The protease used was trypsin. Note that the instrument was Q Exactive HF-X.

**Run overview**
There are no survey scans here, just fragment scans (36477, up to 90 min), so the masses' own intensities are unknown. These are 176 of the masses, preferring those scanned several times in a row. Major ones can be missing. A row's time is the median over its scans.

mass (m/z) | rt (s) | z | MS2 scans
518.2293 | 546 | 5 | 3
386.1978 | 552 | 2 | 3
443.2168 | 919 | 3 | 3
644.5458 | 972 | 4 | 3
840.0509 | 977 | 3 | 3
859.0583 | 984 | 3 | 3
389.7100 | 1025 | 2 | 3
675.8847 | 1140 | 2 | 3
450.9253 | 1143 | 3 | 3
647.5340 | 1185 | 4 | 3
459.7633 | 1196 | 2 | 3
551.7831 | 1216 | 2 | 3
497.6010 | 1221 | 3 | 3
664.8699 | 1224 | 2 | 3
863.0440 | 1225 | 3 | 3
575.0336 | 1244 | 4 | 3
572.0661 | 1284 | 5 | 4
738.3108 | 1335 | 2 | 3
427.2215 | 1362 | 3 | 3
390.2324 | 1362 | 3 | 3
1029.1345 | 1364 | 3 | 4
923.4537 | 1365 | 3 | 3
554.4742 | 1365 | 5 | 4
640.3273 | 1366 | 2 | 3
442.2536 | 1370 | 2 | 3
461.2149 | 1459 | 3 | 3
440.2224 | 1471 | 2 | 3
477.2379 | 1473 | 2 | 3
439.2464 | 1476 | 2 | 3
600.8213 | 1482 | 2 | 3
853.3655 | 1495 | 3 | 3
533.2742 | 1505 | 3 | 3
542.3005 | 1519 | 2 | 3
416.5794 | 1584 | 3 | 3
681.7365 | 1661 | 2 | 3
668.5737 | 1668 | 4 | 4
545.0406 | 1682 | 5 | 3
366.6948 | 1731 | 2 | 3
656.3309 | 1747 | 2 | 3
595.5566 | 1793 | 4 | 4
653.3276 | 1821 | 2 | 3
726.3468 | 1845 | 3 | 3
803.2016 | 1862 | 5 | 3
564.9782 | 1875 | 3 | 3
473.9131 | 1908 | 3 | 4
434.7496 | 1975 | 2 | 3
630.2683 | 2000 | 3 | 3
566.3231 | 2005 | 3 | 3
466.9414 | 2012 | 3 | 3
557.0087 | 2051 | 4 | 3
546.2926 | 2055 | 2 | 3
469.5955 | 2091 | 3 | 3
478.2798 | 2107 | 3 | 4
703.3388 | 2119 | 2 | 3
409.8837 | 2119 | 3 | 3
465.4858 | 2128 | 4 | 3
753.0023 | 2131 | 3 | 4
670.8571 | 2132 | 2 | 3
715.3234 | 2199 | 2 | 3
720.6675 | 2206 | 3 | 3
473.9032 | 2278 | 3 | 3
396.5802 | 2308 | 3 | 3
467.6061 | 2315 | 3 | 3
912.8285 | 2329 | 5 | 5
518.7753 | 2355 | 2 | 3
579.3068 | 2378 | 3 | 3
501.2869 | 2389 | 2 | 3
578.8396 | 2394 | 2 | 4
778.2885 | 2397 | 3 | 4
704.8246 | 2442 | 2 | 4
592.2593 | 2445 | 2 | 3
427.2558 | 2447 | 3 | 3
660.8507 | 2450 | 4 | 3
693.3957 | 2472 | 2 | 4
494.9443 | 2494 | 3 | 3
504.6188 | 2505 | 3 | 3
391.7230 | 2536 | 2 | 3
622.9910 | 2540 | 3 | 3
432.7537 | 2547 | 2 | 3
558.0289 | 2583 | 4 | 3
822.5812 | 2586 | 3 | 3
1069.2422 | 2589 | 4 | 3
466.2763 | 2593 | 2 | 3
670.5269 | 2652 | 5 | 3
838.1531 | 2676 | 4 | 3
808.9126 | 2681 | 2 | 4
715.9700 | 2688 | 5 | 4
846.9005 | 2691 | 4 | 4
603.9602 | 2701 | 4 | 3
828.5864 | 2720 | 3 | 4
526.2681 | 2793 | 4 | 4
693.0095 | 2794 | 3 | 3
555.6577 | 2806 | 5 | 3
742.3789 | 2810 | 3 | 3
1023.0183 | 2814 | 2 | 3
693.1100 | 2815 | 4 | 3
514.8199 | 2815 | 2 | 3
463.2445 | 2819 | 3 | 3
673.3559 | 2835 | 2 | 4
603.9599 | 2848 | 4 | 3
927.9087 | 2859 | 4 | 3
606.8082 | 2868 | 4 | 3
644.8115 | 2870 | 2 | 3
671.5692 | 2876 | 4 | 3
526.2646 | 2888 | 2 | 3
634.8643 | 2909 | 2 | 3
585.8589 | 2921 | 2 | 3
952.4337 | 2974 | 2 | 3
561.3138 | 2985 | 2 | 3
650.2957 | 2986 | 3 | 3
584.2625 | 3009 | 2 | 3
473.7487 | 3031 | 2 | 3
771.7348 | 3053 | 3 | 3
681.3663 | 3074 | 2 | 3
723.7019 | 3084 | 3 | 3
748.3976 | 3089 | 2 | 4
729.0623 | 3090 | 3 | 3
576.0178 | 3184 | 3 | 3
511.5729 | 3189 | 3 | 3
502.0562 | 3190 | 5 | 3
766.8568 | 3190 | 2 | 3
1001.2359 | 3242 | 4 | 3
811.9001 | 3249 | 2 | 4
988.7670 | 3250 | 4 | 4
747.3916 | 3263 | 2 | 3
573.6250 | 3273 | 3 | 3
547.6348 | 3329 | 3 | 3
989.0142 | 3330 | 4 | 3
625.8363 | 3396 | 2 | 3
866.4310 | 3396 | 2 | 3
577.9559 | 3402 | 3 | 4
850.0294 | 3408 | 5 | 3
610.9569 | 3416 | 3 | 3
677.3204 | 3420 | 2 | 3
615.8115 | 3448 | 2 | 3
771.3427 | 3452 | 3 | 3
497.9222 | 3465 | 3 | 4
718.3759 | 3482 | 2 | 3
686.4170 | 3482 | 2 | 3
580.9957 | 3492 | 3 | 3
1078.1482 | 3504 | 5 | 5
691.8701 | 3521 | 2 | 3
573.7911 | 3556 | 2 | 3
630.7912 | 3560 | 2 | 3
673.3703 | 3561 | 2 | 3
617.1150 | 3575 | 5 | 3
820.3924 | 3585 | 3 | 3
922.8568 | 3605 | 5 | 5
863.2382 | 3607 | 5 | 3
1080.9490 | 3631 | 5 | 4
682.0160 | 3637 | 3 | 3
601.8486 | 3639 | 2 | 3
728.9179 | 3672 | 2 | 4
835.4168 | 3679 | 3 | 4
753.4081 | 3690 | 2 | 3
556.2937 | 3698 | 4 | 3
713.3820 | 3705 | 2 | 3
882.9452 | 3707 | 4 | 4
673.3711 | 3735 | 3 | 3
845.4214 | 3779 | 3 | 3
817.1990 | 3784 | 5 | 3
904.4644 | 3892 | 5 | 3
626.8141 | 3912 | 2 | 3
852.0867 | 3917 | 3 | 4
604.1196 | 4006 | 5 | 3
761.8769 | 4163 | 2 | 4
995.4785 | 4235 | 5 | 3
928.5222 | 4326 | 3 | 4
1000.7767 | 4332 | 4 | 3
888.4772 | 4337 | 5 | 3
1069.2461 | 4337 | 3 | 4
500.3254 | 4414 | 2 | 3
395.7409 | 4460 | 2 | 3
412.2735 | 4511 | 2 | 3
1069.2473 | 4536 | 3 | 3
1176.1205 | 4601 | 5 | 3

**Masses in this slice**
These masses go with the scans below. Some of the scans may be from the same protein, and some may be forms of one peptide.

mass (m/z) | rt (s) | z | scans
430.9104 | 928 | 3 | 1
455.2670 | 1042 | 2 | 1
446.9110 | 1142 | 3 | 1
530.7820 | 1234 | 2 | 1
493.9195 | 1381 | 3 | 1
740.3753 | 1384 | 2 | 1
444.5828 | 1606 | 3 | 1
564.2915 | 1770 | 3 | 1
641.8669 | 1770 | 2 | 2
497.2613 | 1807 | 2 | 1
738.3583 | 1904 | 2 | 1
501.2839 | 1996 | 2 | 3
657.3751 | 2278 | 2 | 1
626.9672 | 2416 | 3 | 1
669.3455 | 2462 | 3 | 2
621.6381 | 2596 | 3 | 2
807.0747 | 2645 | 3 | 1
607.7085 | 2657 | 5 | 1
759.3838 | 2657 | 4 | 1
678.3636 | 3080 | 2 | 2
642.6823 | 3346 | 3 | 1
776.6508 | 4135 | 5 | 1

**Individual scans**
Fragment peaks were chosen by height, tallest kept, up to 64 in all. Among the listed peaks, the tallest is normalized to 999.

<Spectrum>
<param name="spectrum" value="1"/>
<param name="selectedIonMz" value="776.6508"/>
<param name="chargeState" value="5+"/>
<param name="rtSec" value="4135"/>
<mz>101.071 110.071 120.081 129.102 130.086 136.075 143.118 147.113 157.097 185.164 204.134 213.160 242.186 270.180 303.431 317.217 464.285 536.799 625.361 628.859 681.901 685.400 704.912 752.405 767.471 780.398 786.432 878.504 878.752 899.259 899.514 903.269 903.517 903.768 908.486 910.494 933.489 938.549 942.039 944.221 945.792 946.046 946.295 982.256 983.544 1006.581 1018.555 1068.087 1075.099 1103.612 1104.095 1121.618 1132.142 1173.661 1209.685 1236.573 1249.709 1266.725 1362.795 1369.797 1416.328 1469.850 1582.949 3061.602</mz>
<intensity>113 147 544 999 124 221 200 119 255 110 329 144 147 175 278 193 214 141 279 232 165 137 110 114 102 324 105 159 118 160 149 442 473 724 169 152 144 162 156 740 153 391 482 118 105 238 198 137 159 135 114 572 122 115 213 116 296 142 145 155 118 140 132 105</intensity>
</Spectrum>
Top hit: VGITSINNHIPLSFNRPFLIAIVLKDTQSIIFLGK (confidence 90%)
Annotation: 129.102 a(2)+ | 944.221 y(25)+++ | 1121.618 y(10)+ | 120.081 immonium F | 204.134 y(2)+ | 1249.709 y(11)+ | 625.361 y(11)++ | 157.097 b(2)+ | 1006.581 y(9)+ | 464.285 y(4)+ | 1209.685 b(22)++ | 317.217 y(3)+ | 270.180 b(3)+ | 681.901 y(12)++ | 242.186 a(3)+ | 110.071 immonium H | 1362.795 y(12)+ | 213.160 int IV | 1103.612 y(10)-H2O+ | 130.086 y(1)-NH3+ | 147.113 y(1)+ | 101.071 immonium Q | 185.164 int IV-CO

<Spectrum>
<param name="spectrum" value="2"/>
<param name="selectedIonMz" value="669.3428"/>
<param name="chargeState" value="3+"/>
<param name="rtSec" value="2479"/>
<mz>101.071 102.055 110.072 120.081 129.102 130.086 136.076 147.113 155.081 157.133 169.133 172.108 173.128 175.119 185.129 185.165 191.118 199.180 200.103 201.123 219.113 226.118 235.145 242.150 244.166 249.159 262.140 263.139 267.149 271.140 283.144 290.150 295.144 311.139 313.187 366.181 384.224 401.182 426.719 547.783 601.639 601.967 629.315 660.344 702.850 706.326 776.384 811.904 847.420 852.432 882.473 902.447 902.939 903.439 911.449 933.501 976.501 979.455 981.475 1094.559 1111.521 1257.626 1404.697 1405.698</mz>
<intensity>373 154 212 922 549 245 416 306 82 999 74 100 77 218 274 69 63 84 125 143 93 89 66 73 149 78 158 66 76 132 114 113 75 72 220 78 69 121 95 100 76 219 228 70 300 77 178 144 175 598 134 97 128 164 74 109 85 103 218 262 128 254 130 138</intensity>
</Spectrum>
Top hit: AIQAAFFYLEPRHAEDK (confidence 99%)
Annotation: 157.133 a(2)+ | 120.081 immonium F | 852.432 y(7)+ | 129.102 y(1)-H2O+ | 136.076 immonium Y | 101.071 immonium Q | 147.113 y(1)+ | 702.850 y(11)++ | 185.129 b(2)+ | 1094.559 y(9)+ | 1257.626 y(10)+ | 130.086 y(1)-NH3+ | 629.315 y(10)++ | 313.187 b(3)+ | 981.475 y(8)+ | 110.072 immonium H | 776.384 y(12)++ | 847.420 y(14)++ | 903.439 y(15)-NH3++ M+1 | 262.140 y(2)+ | 102.055 immonium E | 811.904 y(13)++ | 1405.698 y(11)+ M+1 | 271.140 int QAA | 1404.697 y(11)+ | 902.939 y(15)-NH3++ | 200.103 int QA | 283.144 int FY-CO | 290.150 int AAF | 172.108 int QA-CO | 547.783 y(9)++ | 902.447 y(15)-H2O++ | 426.719 y(7)++ | 219.113 int AF | 366.181 int AFF | 706.326 int PRHAED | 267.149 int FF-CO | 295.144 int FF | 911.449 y(15)++ | 242.150 int IQ | 311.139 int FY | 384.224 b(4)+ | 191.118 int AF-CO

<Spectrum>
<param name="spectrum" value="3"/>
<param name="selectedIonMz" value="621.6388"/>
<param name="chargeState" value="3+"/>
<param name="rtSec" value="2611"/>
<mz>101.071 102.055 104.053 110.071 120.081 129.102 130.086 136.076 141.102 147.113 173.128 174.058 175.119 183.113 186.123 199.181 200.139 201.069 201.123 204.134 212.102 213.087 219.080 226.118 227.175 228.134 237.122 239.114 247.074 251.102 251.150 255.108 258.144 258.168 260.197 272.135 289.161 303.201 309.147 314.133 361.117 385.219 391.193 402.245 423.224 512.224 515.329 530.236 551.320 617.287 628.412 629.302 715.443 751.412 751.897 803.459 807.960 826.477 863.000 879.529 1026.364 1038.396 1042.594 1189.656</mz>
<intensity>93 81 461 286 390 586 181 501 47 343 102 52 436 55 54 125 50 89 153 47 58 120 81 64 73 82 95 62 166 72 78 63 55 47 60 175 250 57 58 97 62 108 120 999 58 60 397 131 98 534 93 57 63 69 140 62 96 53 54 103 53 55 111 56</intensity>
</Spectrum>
Top hit: MDNPDTFYSLKYQIK (confidence 99%)
Annotation: 129.102 y(1)-H2O+ | 136.076 immonium Y | 104.053 immonium M | 120.081 immonium F | 147.113 y(1)+ | 130.086 y(1)-NH3+ | 247.074 b(2)+ | 751.897 y(12)++ | 1042.594 y(8)+ | 879.529 y(7)+ | 551.320 y(4)+ | 314.133 int PDT | 101.071 immonium Q | 219.080 a(2)+ | 361.117 b(3)+ | 260.197 y(2)+ | 1189.656 y(9)+

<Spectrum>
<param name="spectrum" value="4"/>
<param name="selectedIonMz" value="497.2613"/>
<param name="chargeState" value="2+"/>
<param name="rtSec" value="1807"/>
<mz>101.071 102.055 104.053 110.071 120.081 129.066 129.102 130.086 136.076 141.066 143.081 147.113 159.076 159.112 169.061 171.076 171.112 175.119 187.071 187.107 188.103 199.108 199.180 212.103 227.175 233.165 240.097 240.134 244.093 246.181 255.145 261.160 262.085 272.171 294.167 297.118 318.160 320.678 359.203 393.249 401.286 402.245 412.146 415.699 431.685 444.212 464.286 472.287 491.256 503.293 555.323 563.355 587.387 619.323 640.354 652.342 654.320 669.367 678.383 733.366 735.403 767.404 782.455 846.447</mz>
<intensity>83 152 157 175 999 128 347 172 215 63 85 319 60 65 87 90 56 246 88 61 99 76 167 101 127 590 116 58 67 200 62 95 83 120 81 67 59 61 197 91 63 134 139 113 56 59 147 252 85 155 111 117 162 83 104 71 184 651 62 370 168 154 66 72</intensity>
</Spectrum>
Top hit: FLNM(+15.99)LSPR (confidence 99%)
Annotation: 120.081 immonium F | 669.367 y(6)-CH4SO+ | 233.165 a(2)+ | 733.366 y(6)+ | 472.287 y(4)+ | 175.119 y(1)+ | 359.203 y(3)+ | 104.053 immonium M | 272.171 y(2)+ | 555.323 y(5)-CH4SO+ | 261.160 b(2)+ | 619.323 y(5)+ | 846.447 y(7)+ | 782.455 y(7)-CH4SO+ | 255.145 y(2)-NH3+

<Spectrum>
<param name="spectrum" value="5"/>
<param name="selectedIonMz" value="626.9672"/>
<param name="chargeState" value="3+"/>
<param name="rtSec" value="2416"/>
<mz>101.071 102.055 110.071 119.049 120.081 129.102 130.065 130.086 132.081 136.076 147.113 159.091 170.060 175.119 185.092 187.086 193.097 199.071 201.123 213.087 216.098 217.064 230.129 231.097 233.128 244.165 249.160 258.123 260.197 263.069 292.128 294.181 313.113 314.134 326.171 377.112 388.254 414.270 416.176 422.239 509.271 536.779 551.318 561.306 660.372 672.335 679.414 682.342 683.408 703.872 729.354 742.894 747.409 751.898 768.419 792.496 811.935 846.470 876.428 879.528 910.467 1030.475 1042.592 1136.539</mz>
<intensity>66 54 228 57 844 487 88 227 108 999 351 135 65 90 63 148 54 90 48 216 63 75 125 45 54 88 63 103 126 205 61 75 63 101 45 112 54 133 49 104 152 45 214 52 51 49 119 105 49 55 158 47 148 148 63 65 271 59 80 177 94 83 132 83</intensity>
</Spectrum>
Compared with scan 3, the neutral mass is about 15.99 Da heavier. The peaks in common include scan 3's y(1)+, y(2)+, y(4)+, y(7)+, y(8)+ and y(12)++. Moved by the same mass: that scan's b(3)+ to 377.112.
Top hit: M(+15.99)DNPDTFYSLKYQIK (confidence 99%)
Annotation: 136.076 immonium Y | 120.081 immonium F | 129.102 y(1)-H2O+ | 147.113 y(1)+ | 130.086 y(1)-NH3+ | 213.087 int PD | 551.318 y(4)+ | 263.069 b(2)+ | 879.528 y(7)+ | 751.898 y(12)++ | 1042.592 y(8)+ | 260.197 y(2)+ | 679.414 y(5)+ | 377.112 b(3)+ | 314.134 int PDT | 199.071 b(2)-CH4SO+ | 101.071 immonium Q | 792.496 y(6)+ | 185.092 int PD-CO | 313.113 b(3)-CH4SO+ | 292.128 int YQ | 388.254 y(3)+ | 201.123 int SL | 742.894 y(12)-H2O++

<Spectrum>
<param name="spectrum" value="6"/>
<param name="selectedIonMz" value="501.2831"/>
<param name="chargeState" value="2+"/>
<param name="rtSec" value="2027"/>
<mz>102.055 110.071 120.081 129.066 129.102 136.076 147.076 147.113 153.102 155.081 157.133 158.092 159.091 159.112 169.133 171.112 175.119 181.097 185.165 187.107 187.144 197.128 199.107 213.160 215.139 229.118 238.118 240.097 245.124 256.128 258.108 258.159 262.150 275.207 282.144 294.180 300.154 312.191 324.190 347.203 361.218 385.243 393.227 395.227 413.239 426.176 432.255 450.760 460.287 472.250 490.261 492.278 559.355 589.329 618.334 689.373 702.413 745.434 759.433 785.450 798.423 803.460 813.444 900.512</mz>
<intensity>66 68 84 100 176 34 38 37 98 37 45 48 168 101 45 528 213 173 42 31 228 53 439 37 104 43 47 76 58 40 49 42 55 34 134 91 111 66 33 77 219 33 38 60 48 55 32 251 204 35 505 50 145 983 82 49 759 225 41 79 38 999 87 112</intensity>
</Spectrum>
Top hit: TPTLEKQGK (confidence 99%)
Annotation: 803.460 y(7)+ | 589.329 y(5)+ | 702.413 y(6)+ | 171.112 a(2)+ | 199.107 b(2)+ | 450.760 y(8)++ | 187.144 int TL-CO | 460.287 y(4)+ | 129.102 y(1)-H2O+ | 181.097 b(2)-H2O+ | 282.144 b(3)-H2O+ | 900.512 y(8)+ | 300.154 b(3)+ | 215.139 int TL | 294.180 int PTL-H2O | 785.450 y(7)-H2O+ | 312.191 int PTL | 102.055 immonium E | 395.227 b(4)-H2O+ | 197.128 int TL-H2O | 492.278 parent-H2O++ | 413.239 b(4)+ | 393.227 y(7)-H2O++ | 147.113 y(1)+ | 385.243 a(4)+ | 187.107 y(2)-NH3+

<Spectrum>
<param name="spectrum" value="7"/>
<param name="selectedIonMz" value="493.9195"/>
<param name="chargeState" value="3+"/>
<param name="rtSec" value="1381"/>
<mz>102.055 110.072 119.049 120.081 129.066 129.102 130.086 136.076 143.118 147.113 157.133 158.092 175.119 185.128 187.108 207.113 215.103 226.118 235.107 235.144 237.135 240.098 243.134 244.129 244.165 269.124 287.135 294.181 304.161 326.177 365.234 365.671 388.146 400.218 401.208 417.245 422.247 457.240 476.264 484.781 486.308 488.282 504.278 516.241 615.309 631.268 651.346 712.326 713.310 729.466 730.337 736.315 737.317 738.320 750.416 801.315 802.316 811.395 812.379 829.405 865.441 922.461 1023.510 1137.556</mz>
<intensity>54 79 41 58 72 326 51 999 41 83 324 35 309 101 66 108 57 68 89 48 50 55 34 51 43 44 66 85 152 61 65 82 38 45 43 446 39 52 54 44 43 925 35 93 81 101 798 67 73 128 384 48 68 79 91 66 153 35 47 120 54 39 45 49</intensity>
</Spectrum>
Top hit: VDKNTGDVYALER (confidence 99%)
Annotation: 136.076 immonium Y | 488.282 y(4)+ | 651.346 y(5)+ | 417.245 y(3)+ | 730.337 b(7)+ | 157.133 int AL-CO | 175.119 y(1)+ | 304.161 y(2)+ | 829.405 b(8)+ | 207.113 int YA-CO | 185.128 int AL | 750.416 y(6)+ | 235.107 int YA | 365.671 b(7)++ | 615.309 b(6)+ | 713.310 b(7)-NH3+ | 712.326 b(7)-H2O+ | 187.108 a(2)+ | 287.135 y(2)-NH3+ | 326.177 y(5)++ | 215.103 b(2)+ | 865.441 y(7)+ | 102.055 immonium E | 457.240 b(4)+ | 244.129 int DK | 1137.556 y(10)+ | 812.379 b(8)-NH3+ | 1023.510 y(9)+ | 400.218 y(3)-NH3+ | 922.461 y(8)+ | 388.146 int NTGD | 811.395 b(8)-H2O+ | 158.092 y(1)-NH3+ | 243.134 int LE

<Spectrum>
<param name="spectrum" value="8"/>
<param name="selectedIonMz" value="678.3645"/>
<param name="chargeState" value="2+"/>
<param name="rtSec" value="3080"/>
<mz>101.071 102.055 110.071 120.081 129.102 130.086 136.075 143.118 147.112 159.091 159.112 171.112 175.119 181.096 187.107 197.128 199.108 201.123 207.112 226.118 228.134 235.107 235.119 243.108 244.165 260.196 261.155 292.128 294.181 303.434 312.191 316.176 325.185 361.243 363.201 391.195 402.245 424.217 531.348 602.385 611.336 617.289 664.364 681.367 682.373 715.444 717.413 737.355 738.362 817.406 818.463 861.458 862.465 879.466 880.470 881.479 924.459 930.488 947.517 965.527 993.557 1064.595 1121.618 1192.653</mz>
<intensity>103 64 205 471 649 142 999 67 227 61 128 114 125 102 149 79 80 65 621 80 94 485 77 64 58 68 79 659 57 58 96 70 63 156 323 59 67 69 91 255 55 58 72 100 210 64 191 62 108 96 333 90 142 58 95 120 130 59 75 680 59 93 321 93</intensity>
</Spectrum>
Top hit: YAGVFTDAGLTLK (confidence 99%)
Annotation: 136.075 immonium Y | 965.527 y(9)+ | 292.128 b(3)+ | 129.102 y(1)-H2O+ | 207.112 a(2)+ | 235.107 b(2)+ | 120.081 immonium F | 818.463 y(8)+ | 363.201 a(4)+ | 1121.618 y(11)+ | 602.385 y(6)+ | 147.112 y(1)+ | 717.413 y(7)+ | 361.243 y(3)+ | 130.086 y(1)-NH3+ | 171.112 int GL | 228.134 int AGV | 1192.653 y(12)+ | 1064.595 y(10)+ | 531.348 y(5)+ | 947.517 y(9)-H2O+ | 260.196 y(2)+ | 143.118 int GL-CO | 391.195 b(4)+

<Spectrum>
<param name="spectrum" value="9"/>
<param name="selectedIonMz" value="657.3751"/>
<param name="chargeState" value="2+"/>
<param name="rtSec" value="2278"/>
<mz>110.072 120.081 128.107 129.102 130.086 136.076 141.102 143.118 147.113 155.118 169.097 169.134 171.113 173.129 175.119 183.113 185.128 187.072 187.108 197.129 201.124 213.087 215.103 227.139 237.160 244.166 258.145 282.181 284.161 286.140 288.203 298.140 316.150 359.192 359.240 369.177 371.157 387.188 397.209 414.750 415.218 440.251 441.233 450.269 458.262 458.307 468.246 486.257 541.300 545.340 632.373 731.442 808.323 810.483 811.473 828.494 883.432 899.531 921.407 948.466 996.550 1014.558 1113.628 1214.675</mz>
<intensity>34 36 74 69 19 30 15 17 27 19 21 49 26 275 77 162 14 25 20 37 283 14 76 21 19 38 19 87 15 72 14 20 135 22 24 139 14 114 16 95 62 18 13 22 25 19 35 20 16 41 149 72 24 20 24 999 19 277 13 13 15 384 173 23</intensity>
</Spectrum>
Top hit: VTVDAPVSSVALR (confidence 99%)
Annotation: 828.494 y(8)+ | 1014.558 y(10)+ | 201.124 b(2)+ | 899.531 y(9)+ | 173.129 a(2)+ | 1113.628 y(11)+ | 183.113 b(2)-H2O+ | 632.373 y(6)+ | 316.150 int TVD | 387.188 int TVDA | 414.750 y(8)++ | 282.181 b(3)-H2O+ | 175.119 y(1)+ | 215.103 int VD | 731.442 y(7)+ | 286.140 int VDA | 415.218 b(4)+ | 169.134 int PV-CO | 545.340 y(5)+ | 197.129 int PV | 468.246 b(5)-H2O+ | 171.113 int VA | 458.262 a(5)+ | 187.072 int DA | 359.240 y(3)+ | 811.473 y(8)-NH3+ | 1214.675 y(12)+ | 450.269 y(9)++ | 169.097 int AP | 187.108 int VS | 298.140 int TVD-H2O | 486.257 b(5)+ | 810.483 y(8)-H2O+ | 258.145 int SVA | 458.307 y(4)+ | 143.118 int VA-CO | 541.300 int PVSSVA | 397.209 b(4)-H2O+ | 284.161 int PVS | 996.550 y(10)-H2O+ | 141.102 int AP-CO | 185.128 int AL | 288.203 y(2)+

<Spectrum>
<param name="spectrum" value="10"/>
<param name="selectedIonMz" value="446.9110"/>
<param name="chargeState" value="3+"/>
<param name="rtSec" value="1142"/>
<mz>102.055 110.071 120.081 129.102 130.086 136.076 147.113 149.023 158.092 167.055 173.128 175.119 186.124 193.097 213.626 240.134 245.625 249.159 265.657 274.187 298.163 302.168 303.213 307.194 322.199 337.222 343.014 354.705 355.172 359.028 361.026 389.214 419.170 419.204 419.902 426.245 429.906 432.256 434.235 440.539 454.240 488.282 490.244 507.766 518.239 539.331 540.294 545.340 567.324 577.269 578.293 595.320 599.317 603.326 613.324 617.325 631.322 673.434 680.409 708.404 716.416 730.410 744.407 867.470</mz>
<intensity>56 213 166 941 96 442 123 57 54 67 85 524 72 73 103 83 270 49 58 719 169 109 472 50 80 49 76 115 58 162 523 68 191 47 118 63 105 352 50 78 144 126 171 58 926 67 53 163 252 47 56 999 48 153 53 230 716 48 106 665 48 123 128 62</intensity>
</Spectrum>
Top hit: M(+15.99)RDVILYEKR (confidence 99%)
Annotation: 595.320 y(4)+ | 518.239 b(4)+ | 631.322 b(5)+ | 708.404 y(5)+ | 175.119 y(1)+ | 303.213 y(2)+ | 136.076 immonium Y | 432.256 y(3)+ | 567.324 b(5)-CH4SO+ | 419.170 b(3)+ | 490.244 a(4)+ | 298.163 y(4)++ | 603.326 a(5)+ | 454.240 b(7)++ | 744.407 b(6)+ | 354.705 y(5)++ | 680.409 b(6)-CH4SO+ | 355.172 b(3)-CH4SO+ | 578.293 y(4)-NH3+ | 102.055 immonium E | 158.092 y(1)-NH3+ | 716.416 a(6)+

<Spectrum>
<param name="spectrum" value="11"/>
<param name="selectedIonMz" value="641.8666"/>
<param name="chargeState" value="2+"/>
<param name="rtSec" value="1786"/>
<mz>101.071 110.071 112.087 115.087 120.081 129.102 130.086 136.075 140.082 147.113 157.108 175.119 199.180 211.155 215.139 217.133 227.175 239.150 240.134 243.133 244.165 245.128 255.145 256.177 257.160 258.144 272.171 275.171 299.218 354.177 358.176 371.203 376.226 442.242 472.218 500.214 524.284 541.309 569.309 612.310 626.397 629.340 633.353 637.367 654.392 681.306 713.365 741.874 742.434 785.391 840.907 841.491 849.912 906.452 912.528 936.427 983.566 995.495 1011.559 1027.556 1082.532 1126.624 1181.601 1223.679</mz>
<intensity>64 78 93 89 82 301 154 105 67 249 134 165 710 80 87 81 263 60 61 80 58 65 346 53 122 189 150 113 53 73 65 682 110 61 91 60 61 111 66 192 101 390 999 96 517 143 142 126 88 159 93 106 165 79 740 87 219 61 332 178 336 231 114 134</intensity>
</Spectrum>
Top hit: RVDAVIPPYPR (confidence 99%)
Annotation: 633.353 parent-NH3++ | 912.528 y(8)+ | 371.203 b(3)+ | 654.392 b(6)+ | 629.340 y(5)+ | 255.145 y(2)-NH3+ | 1011.559 b(9)+ | 1126.624 y(10)+ | 983.566 a(9)+ | 612.310 y(5)-NH3+ | 1027.556 y(9)+ | 175.119 y(1)+ | 272.171 y(2)+ | 157.108 y(1)-H2O+ | 541.309 b(5)+ | 376.226 b(7)++ | 841.491 y(7)+ | 136.075 immonium Y | 626.397 a(6)+ | 637.367 b(6)-NH3+ | 112.087 immonium R-NH3 | 354.177 b(3)-NH3+ | 358.176 int PPY | 524.284 b(5)-NH3+ | 442.242 b(4)+ | 239.150 b(2)-NH3+ | 256.177 b(2)+

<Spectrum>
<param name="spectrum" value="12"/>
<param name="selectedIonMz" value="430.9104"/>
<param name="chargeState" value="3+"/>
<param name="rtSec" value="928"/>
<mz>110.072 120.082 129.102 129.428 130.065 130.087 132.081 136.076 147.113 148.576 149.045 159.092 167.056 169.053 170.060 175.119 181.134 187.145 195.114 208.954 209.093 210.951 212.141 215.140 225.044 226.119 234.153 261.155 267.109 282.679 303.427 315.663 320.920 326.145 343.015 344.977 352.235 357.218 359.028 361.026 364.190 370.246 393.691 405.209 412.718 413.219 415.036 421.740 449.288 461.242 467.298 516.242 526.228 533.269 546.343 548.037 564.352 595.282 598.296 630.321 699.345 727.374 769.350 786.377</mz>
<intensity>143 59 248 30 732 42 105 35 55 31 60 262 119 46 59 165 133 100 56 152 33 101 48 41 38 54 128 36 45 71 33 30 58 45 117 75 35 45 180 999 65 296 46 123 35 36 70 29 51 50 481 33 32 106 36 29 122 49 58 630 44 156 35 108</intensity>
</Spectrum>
Top hit: KIQPPPPQTER (confidence 99%)
Annotation: 630.321 y(5)+ | 467.298 b(4)+ | 370.246 b(3)+ | 175.119 y(1)+ | 727.374 y(6)+ | 234.153 b(4)++ | 405.209 y(3)+ | 564.352 b(5)+ | 533.269 y(4)+ | 282.679 b(5)++ | 364.190 y(6)++ | 449.288 b(4)-H2O+ | 461.242 y(8)++ | 413.219 y(7)++ M+1 | 546.343 b(5)-H2O+ | 352.235 b(3)-H2O+ | 412.718 y(7)++ | 516.242 y(4)-NH3+ | 315.663 y(5)++

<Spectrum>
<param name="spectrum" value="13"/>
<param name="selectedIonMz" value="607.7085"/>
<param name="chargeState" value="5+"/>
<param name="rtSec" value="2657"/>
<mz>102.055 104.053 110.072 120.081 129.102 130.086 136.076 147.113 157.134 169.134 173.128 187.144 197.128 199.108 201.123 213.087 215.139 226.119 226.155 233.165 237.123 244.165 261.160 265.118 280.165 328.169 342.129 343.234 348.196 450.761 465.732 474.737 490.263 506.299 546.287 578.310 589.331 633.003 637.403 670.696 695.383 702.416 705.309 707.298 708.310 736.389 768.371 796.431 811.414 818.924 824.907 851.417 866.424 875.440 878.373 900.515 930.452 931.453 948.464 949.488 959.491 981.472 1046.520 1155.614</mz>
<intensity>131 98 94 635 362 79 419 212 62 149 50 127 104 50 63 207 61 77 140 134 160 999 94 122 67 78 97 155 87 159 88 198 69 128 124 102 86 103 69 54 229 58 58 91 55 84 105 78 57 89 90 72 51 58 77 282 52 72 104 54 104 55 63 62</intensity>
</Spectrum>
Top hit: MPVTYDNGFLFIHTDKPVYTPHQSVK (confidence 99%)
Annotation: 120.081 immonium F | 136.076 immonium Y | 129.102 y(1)-H2O+ | 695.383 y(6)+ | 147.113 y(1)+ | 546.287 y(14)+++ | 768.371 b(13)++ | 959.491 y(8)+ | 633.003 y(16)+++ | 578.310 y(10)++ | 104.053 immonium M | 110.072 immonium H | 707.298 b(6)+ | 818.924 y(14)++ | 348.196 y(6)++ | 130.086 y(1)-NH3+ | 328.169 b(3)+ | 796.431 y(7)+ | 878.373 b(8)+ | 931.453 b(16)-H2O++ | 1155.614 y(10)+ | 670.696 y(17)+++ | 930.452 b(24)+++

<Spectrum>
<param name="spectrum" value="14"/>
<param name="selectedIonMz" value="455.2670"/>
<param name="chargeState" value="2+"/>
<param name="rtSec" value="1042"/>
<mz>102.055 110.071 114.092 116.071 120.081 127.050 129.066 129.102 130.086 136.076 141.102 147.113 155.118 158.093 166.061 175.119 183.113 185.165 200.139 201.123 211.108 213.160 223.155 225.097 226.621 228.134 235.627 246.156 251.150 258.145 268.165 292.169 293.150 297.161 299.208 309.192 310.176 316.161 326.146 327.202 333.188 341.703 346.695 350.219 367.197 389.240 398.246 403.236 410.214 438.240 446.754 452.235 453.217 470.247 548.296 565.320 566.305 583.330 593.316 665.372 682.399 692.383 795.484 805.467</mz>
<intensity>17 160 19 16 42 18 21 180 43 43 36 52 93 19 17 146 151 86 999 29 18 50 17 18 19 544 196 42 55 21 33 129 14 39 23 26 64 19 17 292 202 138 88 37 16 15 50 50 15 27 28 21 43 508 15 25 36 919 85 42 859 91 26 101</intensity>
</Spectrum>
Top hit: NLVLHSAR (confidence 99%)
Annotation: 200.139 a(2)+ | 583.330 y(5)+ | 682.399 y(6)+ | 228.134 b(2)+ | 470.247 y(4)+ | 327.202 b(3)+ | 333.188 y(3)+ | 235.627 y(4)++ | 110.071 immonium H | 175.119 y(1)+ | 341.703 y(6)++ | 292.169 y(5)++ | 185.165 int LV-CO | 310.176 b(3)-NH3+ | 251.150 int LH | 213.160 int LV | 398.246 y(7)++ | 453.217 y(4)-NH3+ | 246.156 y(2)+ | 665.372 y(6)-NH3+ | 350.219 int VLH | 566.305 y(5)-NH3+ | 446.754 parent-NH3++ | 795.484 y(7)+ | 309.192 b(3)-H2O+ | 565.320 y(5)-H2O+ | 299.208 a(3)+ | 452.235 y(4)-H2O+ | 316.161 y(3)-NH3+ | 226.621 y(4)-H2O++ | 158.093 y(1)-NH3+ | 225.097 int HS | 211.108 b(2)-NH3+ | 223.155 int LH-CO | 389.240 y(7)-H2O++

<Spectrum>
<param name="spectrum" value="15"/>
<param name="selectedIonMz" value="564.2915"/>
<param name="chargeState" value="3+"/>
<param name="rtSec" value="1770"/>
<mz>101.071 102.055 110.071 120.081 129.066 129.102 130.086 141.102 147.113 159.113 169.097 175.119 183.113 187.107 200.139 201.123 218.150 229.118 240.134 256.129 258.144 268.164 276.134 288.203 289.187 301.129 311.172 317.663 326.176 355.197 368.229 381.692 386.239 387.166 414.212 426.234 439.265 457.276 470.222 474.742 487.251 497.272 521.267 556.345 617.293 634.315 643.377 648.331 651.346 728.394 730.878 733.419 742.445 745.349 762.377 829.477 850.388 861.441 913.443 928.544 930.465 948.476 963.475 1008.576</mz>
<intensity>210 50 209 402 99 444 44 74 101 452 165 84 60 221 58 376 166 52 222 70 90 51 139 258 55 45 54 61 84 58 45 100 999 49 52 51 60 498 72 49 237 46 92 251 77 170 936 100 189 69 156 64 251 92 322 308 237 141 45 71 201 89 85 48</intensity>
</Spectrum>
Top hit: KWIYHLSDGSTDLR (confidence 90%)
Annotation: 288.203 y(2)+ | 487.251 y(4)-NH3+ | 850.388 y(8)+ | 110.071 immonium H | 648.331 y(6)+ | 745.349 y(7)-H2O+ | 963.475 y(9)+ | 175.119 y(1)+ | 728.394 b(5)+
Further peaks fit a co-eluting peptide: KTEQFQVSVSVAPAAK/3 at m/z 563.98, with 147.113 y(1)+ | 218.150 y(2)+ | 289.187 y(3)+ | 386.239 y(4)+ | 457.276 y(5)+ | 556.345 y(6)+ | 634.315 b(5)+ | 643.377 y(7)+ | 742.445 y(8)+ | 762.377 b(6)+ | 829.477 y(9)+ | 861.441 b(7)+ | 928.544 y(10)+ | 948.476 b(8)+

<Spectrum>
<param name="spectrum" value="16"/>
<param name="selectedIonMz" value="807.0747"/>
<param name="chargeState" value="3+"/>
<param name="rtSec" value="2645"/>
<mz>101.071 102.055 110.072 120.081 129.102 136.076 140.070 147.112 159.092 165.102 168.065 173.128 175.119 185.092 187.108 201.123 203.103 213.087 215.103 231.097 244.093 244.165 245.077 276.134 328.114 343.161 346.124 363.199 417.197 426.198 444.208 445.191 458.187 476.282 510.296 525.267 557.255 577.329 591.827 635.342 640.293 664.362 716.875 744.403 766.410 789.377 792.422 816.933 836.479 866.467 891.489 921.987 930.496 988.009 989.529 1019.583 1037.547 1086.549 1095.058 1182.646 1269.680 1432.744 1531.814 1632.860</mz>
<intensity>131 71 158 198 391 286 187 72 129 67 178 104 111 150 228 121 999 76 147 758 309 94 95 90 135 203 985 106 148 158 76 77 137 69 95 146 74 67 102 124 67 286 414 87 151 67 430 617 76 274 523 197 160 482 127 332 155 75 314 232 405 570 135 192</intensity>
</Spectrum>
Top hit: TEDVDQVTVYSYKVQSTITSR (confidence 99%)
Annotation: 203.103 a(2)+ | 346.124 b(3)+ | 231.097 b(2)+ | 816.933 y(14)++ | 1432.744 y(12)+ | 891.489 y(8)+ | 988.009 y(17)++ | 792.422 y(7)+ | 716.875 y(12)++ | 1269.680 y(11)+ | 1019.583 y(9)+ | 1095.058 y(19)++ | 244.093 int DQ | 136.076 immonium Y | 664.362 y(6)+ | 866.467 y(15)++ | 1182.646 y(10)+ | 187.108 int DV-CO | 343.161 int VDQ | 921.987 y(16)-NH3++ | 1632.860 y(14)+ | 930.496 y(16)++ | 1037.547 y(18)++ | 766.410 y(13)++ | 417.197 a(4)+ | 215.103 int DV | 458.187 int DVDQ | 328.114 b(3)-H2O+ | 1531.814 y(13)+ | 101.071 immonium Q | 635.342 y(11)++ | 201.123 int VT | 175.119 y(1)+ | 363.199 y(3)+ | 173.128 int VT-CO | 591.827 y(10)++ | 245.077 int ED | 510.296 y(9)++ | 445.191 b(4)+ | 213.087 b(2)-H2O+ | 444.208 int DQVT | 1086.549 y(19)-NH3++ | 102.055 immonium E | 476.282 y(4)+ | 577.329 y(5)+

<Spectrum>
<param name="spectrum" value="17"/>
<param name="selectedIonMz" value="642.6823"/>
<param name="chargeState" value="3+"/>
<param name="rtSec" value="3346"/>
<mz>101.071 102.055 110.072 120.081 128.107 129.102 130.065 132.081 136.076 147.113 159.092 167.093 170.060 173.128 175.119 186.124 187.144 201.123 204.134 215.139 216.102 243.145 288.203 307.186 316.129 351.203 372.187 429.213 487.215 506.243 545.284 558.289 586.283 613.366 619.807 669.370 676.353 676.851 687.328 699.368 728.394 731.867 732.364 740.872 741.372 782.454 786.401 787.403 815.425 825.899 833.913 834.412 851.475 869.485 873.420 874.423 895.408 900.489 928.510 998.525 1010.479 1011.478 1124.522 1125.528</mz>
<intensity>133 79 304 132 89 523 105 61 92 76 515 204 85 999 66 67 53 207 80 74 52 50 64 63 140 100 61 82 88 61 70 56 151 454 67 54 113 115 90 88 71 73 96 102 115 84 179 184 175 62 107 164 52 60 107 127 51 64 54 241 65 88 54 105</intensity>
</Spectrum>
Top hit: TGGPRSLLSELSDPVELR (confidence 99%)
Annotation: 613.366 y(5)+ | 998.525 b(10)+ | 815.425 y(7)+ | 782.454 b(8)+ | 102.055 immonium E | 728.394 y(6)+ | 175.119 y(1)+ | 288.203 y(2)+ | 307.186 y(5)++ | 869.485 b(9)+ | 928.510 y(8)+ | 669.370 b(7)+ | 851.475 b(9)-H2O+

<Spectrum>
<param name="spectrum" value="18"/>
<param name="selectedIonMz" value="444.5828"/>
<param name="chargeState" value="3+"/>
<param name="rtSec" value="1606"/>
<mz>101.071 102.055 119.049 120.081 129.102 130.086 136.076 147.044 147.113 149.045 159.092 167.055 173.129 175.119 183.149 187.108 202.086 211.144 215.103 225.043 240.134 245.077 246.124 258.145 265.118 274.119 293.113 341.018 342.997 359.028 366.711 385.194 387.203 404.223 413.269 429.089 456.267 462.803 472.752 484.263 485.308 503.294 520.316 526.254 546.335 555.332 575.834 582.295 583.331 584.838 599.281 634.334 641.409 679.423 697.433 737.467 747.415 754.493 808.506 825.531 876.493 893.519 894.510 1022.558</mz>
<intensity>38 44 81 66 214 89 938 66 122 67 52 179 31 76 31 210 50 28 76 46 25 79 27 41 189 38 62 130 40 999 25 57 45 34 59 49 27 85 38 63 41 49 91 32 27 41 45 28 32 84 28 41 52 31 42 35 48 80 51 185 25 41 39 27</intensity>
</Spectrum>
Top hit: YEDVALRPLQK (confidence 99%)
Annotation: 136.076 immonium Y | 129.102 y(1)-H2O+ | 265.118 a(2)+ | 825.531 y(7)+ | 147.113 y(1)+ | 520.316 y(9)++ | 130.086 y(1)-NH3+ | 462.803 y(8)++ | 584.838 y(10)++ | 754.493 y(6)+ | 293.113 b(2)+ | 413.269 y(7)++ | 641.409 y(5)+ | 808.506 y(7)-NH3+ | 575.834 y(10)-H2O++ | 102.055 immonium E | 258.145 y(2)-NH3+ | 485.308 y(4)+ | 101.071 immonium Q | 737.467 y(6)-NH3+

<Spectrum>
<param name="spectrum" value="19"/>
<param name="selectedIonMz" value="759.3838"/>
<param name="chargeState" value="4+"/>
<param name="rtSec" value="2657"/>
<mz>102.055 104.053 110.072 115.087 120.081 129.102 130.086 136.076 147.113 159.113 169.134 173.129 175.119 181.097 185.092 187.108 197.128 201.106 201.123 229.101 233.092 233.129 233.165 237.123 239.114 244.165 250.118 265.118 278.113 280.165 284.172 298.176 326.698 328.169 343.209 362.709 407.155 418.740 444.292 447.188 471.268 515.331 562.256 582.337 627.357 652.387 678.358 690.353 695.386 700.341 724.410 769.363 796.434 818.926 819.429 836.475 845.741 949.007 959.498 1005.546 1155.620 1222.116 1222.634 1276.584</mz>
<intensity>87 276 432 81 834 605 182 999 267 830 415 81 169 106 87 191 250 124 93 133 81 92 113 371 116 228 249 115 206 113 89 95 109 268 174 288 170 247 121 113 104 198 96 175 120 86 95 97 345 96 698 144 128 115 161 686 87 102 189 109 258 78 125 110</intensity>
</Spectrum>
Same neutral mass as scan 13, in a different charge state and at about the same time. Shared peaks include that scan's b(3)+, y(1)+, y(6)+, y(7)+, y(8)+, y(10)+ and y(14)++.
Top hit: MPVTYDNGFLFIHTDKPVYTPHQSVK (confidence 90%)
Annotation: 136.076 immonium Y | 120.081 immonium F | 129.102 y(1)-H2O+ | 110.072 immonium H | 695.386 y(6)+ | 104.053 immonium M | 328.169 b(3)+ | 147.113 y(1)+ | 1155.620 y(10)+ | 959.498 y(8)+ | 130.086 y(1)-NH3+ | 819.429 y(14)++ M+1 | 229.101 b(2)+ | 796.434 y(7)+ | 201.106 a(2)+ | 818.926 y(14)++ | 280.165 int PVT-H2O | 1005.546 y(17)++ | 949.007 y(16)++ | 298.176 int PVT | 678.358 y(6)-NH3+ | 1222.116 y(21)++

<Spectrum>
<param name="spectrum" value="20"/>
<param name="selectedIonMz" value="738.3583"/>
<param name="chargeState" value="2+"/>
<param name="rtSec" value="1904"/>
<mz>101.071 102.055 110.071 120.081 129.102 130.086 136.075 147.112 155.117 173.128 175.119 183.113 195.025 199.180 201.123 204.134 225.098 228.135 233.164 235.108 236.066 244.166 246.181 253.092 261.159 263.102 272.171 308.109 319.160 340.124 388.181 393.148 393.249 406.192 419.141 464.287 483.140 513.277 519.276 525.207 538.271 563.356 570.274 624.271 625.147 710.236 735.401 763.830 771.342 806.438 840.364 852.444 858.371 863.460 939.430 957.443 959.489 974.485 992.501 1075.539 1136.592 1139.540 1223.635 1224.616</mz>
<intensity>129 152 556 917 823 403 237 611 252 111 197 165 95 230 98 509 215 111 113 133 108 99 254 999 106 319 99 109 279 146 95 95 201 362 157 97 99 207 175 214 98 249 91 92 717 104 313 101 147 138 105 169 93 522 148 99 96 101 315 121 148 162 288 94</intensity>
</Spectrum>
Top hit: DHSGQVFSVISN(+0.98)GK (confidence 99%)
Annotation: 253.092 b(2)+ | 120.081 immonium F | 129.102 y(1)-H2O+ | 147.112 y(1)+ | 110.071 immonium H | 204.134 y(2)+ | 130.086 y(1)-NH3+ | 406.192 y(4)+ | 319.160 y(3)+ | 225.098 a(2)+ | 525.207 b(5)+ | 519.276 y(5)+ | 852.444 y(8)+ | 183.113 int IS-H2O | 1139.540 b(11)-H2O+ | 939.430 b(9)-H2O+ | 1136.592 y(11)+ | 771.342 b(7)+ | 340.124 b(3)+ | 235.108 int FS | 101.071 immonium Q | 173.128 int IS-CO | 228.135 int QV | 840.364 b(8)-H2O+ | 957.443 b(9)+ | 201.123 int IS | 388.181 y(4)-H2O+ | 858.371 b(8)+ | 624.271 b(6)+ | 570.274 b(11)-H2O++

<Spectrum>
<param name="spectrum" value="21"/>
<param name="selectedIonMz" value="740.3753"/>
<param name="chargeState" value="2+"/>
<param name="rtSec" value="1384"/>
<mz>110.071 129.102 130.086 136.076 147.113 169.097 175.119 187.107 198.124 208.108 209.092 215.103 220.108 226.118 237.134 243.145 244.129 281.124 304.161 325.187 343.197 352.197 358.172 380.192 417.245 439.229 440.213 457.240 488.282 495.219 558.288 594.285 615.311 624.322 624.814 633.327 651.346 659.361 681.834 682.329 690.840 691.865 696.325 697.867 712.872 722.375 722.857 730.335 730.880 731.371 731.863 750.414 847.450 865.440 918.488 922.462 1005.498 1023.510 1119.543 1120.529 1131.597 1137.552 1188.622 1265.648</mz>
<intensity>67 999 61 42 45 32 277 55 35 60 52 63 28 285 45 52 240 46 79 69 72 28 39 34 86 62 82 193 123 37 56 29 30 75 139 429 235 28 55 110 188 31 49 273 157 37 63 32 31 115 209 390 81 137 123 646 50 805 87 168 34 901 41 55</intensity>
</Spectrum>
Same neutral mass as scan 7, in a different charge state and at about the same time. The peaks in common include that scan's y(3)+, y(4)+, y(5)+, y(6)+, y(7)+, y(8)+, y(9)+ and y(10)+.
Top hit: VDKNTGDVYALER (confidence 99%)
Annotation: 1137.552 y(10)+ | 1023.510 y(9)+ | 922.462 y(8)+ | 633.327 y(11)++ | 750.414 y(6)+ | 175.119 y(1)+ | 244.129 int DK | 651.346 y(5)+ | 731.863 parent-NH3++ | 457.240 b(4)+ | 690.840 y(12)++ | 1120.529 y(10)-NH3+ | 624.814 y(11)-NH3++ | 865.440 y(7)+ | 488.282 y(4)+ | 731.371 parent-H2O++ | 682.329 y(12)-NH3++ | 1119.543 y(10)-H2O+ | 417.245 y(3)+ | 440.213 b(4)-NH3+ | 304.161 y(2)+ | 624.322 y(11)-H2O++ | 343.197 b(3)+ | 325.187 b(3)-H2O+ | 215.103 b(2)+ | 439.229 b(4)-H2O+ | 558.288 b(5)+ | 187.107 a(2)+ | 1265.648 y(11)+ | 681.834 y(12)-H2O++ | 243.145 int KN | 1005.498 y(9)-H2O+ | 136.076 immonium Y | 358.172 int DKN | 730.335 b(7)+ | 615.311 b(6)+

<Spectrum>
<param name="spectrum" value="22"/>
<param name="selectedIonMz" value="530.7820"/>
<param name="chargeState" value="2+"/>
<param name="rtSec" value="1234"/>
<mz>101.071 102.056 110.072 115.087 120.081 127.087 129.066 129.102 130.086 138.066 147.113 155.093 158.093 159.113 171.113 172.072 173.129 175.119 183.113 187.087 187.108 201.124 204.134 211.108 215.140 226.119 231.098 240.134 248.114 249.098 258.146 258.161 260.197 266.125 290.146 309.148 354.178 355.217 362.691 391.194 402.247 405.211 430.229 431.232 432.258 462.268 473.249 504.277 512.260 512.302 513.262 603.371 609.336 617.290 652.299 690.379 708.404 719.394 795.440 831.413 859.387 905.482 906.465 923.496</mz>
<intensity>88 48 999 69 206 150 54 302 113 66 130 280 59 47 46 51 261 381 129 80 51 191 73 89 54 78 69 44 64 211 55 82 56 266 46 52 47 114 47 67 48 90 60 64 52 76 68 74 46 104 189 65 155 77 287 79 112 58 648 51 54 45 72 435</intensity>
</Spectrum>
Top hit: HQSVFSVTR (confidence 99%)
Annotation: 110.072 immonium H | 795.440 y(7)+ | 923.496 y(8)+ | 175.119 y(1)+ | 266.125 b(2)+ | 173.129 int VT-CO | 249.098 b(2)-NH3+ | 120.081 immonium F | 201.124 int VT | 609.336 y(5)+ | 183.113 int VT-H2O | 708.404 y(6)+ | 101.071 immonium Q | 462.268 y(4)+ | 906.465 y(8)-NH3+ | 248.114 b(2)-H2O+ | 158.093 y(1)-NH3+ | 187.108 int SV | 159.113 int SV-CO | 905.482 y(8)-H2O+

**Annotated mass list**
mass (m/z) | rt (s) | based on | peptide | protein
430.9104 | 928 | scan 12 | KIQPPPPQTER | -
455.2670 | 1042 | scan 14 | NLVLHSAR | HSPG2
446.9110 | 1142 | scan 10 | M(+15.99)RDVILYEKR | -
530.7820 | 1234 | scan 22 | HQSVFSVTR | -
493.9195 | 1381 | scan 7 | VDKNTGDVYALER | -
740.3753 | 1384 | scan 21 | VDKNTGDVYALER | -
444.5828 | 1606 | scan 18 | YEDVALRPLQK | -
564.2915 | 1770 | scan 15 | KWIYHLSDGSTDLR | -
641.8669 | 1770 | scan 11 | RVDAVIPPYPR | -
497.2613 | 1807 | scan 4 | FLNM(+15.99)LSPR | -
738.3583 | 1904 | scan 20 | DHSGQVFSVISN(+0.98)GK | -
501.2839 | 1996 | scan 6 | TPTLEKQGK | -
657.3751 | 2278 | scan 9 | VTVDAPVSSVALR | -
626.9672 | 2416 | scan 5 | M(+15.99)DNPDTFYSLKYQIK | -
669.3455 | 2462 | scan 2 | AIQAAFFYLEPRHAEDK | -
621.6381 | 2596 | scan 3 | MDNPDTFYSLKYQIK | -
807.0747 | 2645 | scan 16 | TEDVDQVTVYSYKVQSTITSR | -
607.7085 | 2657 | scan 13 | MPVTYDNGFLFIHTDKPVYTPHQSVK | -
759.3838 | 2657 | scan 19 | MPVTYDNGFLFIHTDKPVYTPHQSVK | -
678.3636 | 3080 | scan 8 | YAGVFTDAGLTLK | -
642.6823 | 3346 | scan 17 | TGGPRSLLSELSDPVELR | -
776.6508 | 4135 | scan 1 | VGITSINNHIPLSFNRPFLIAIVLKDTQSIIFLGK | -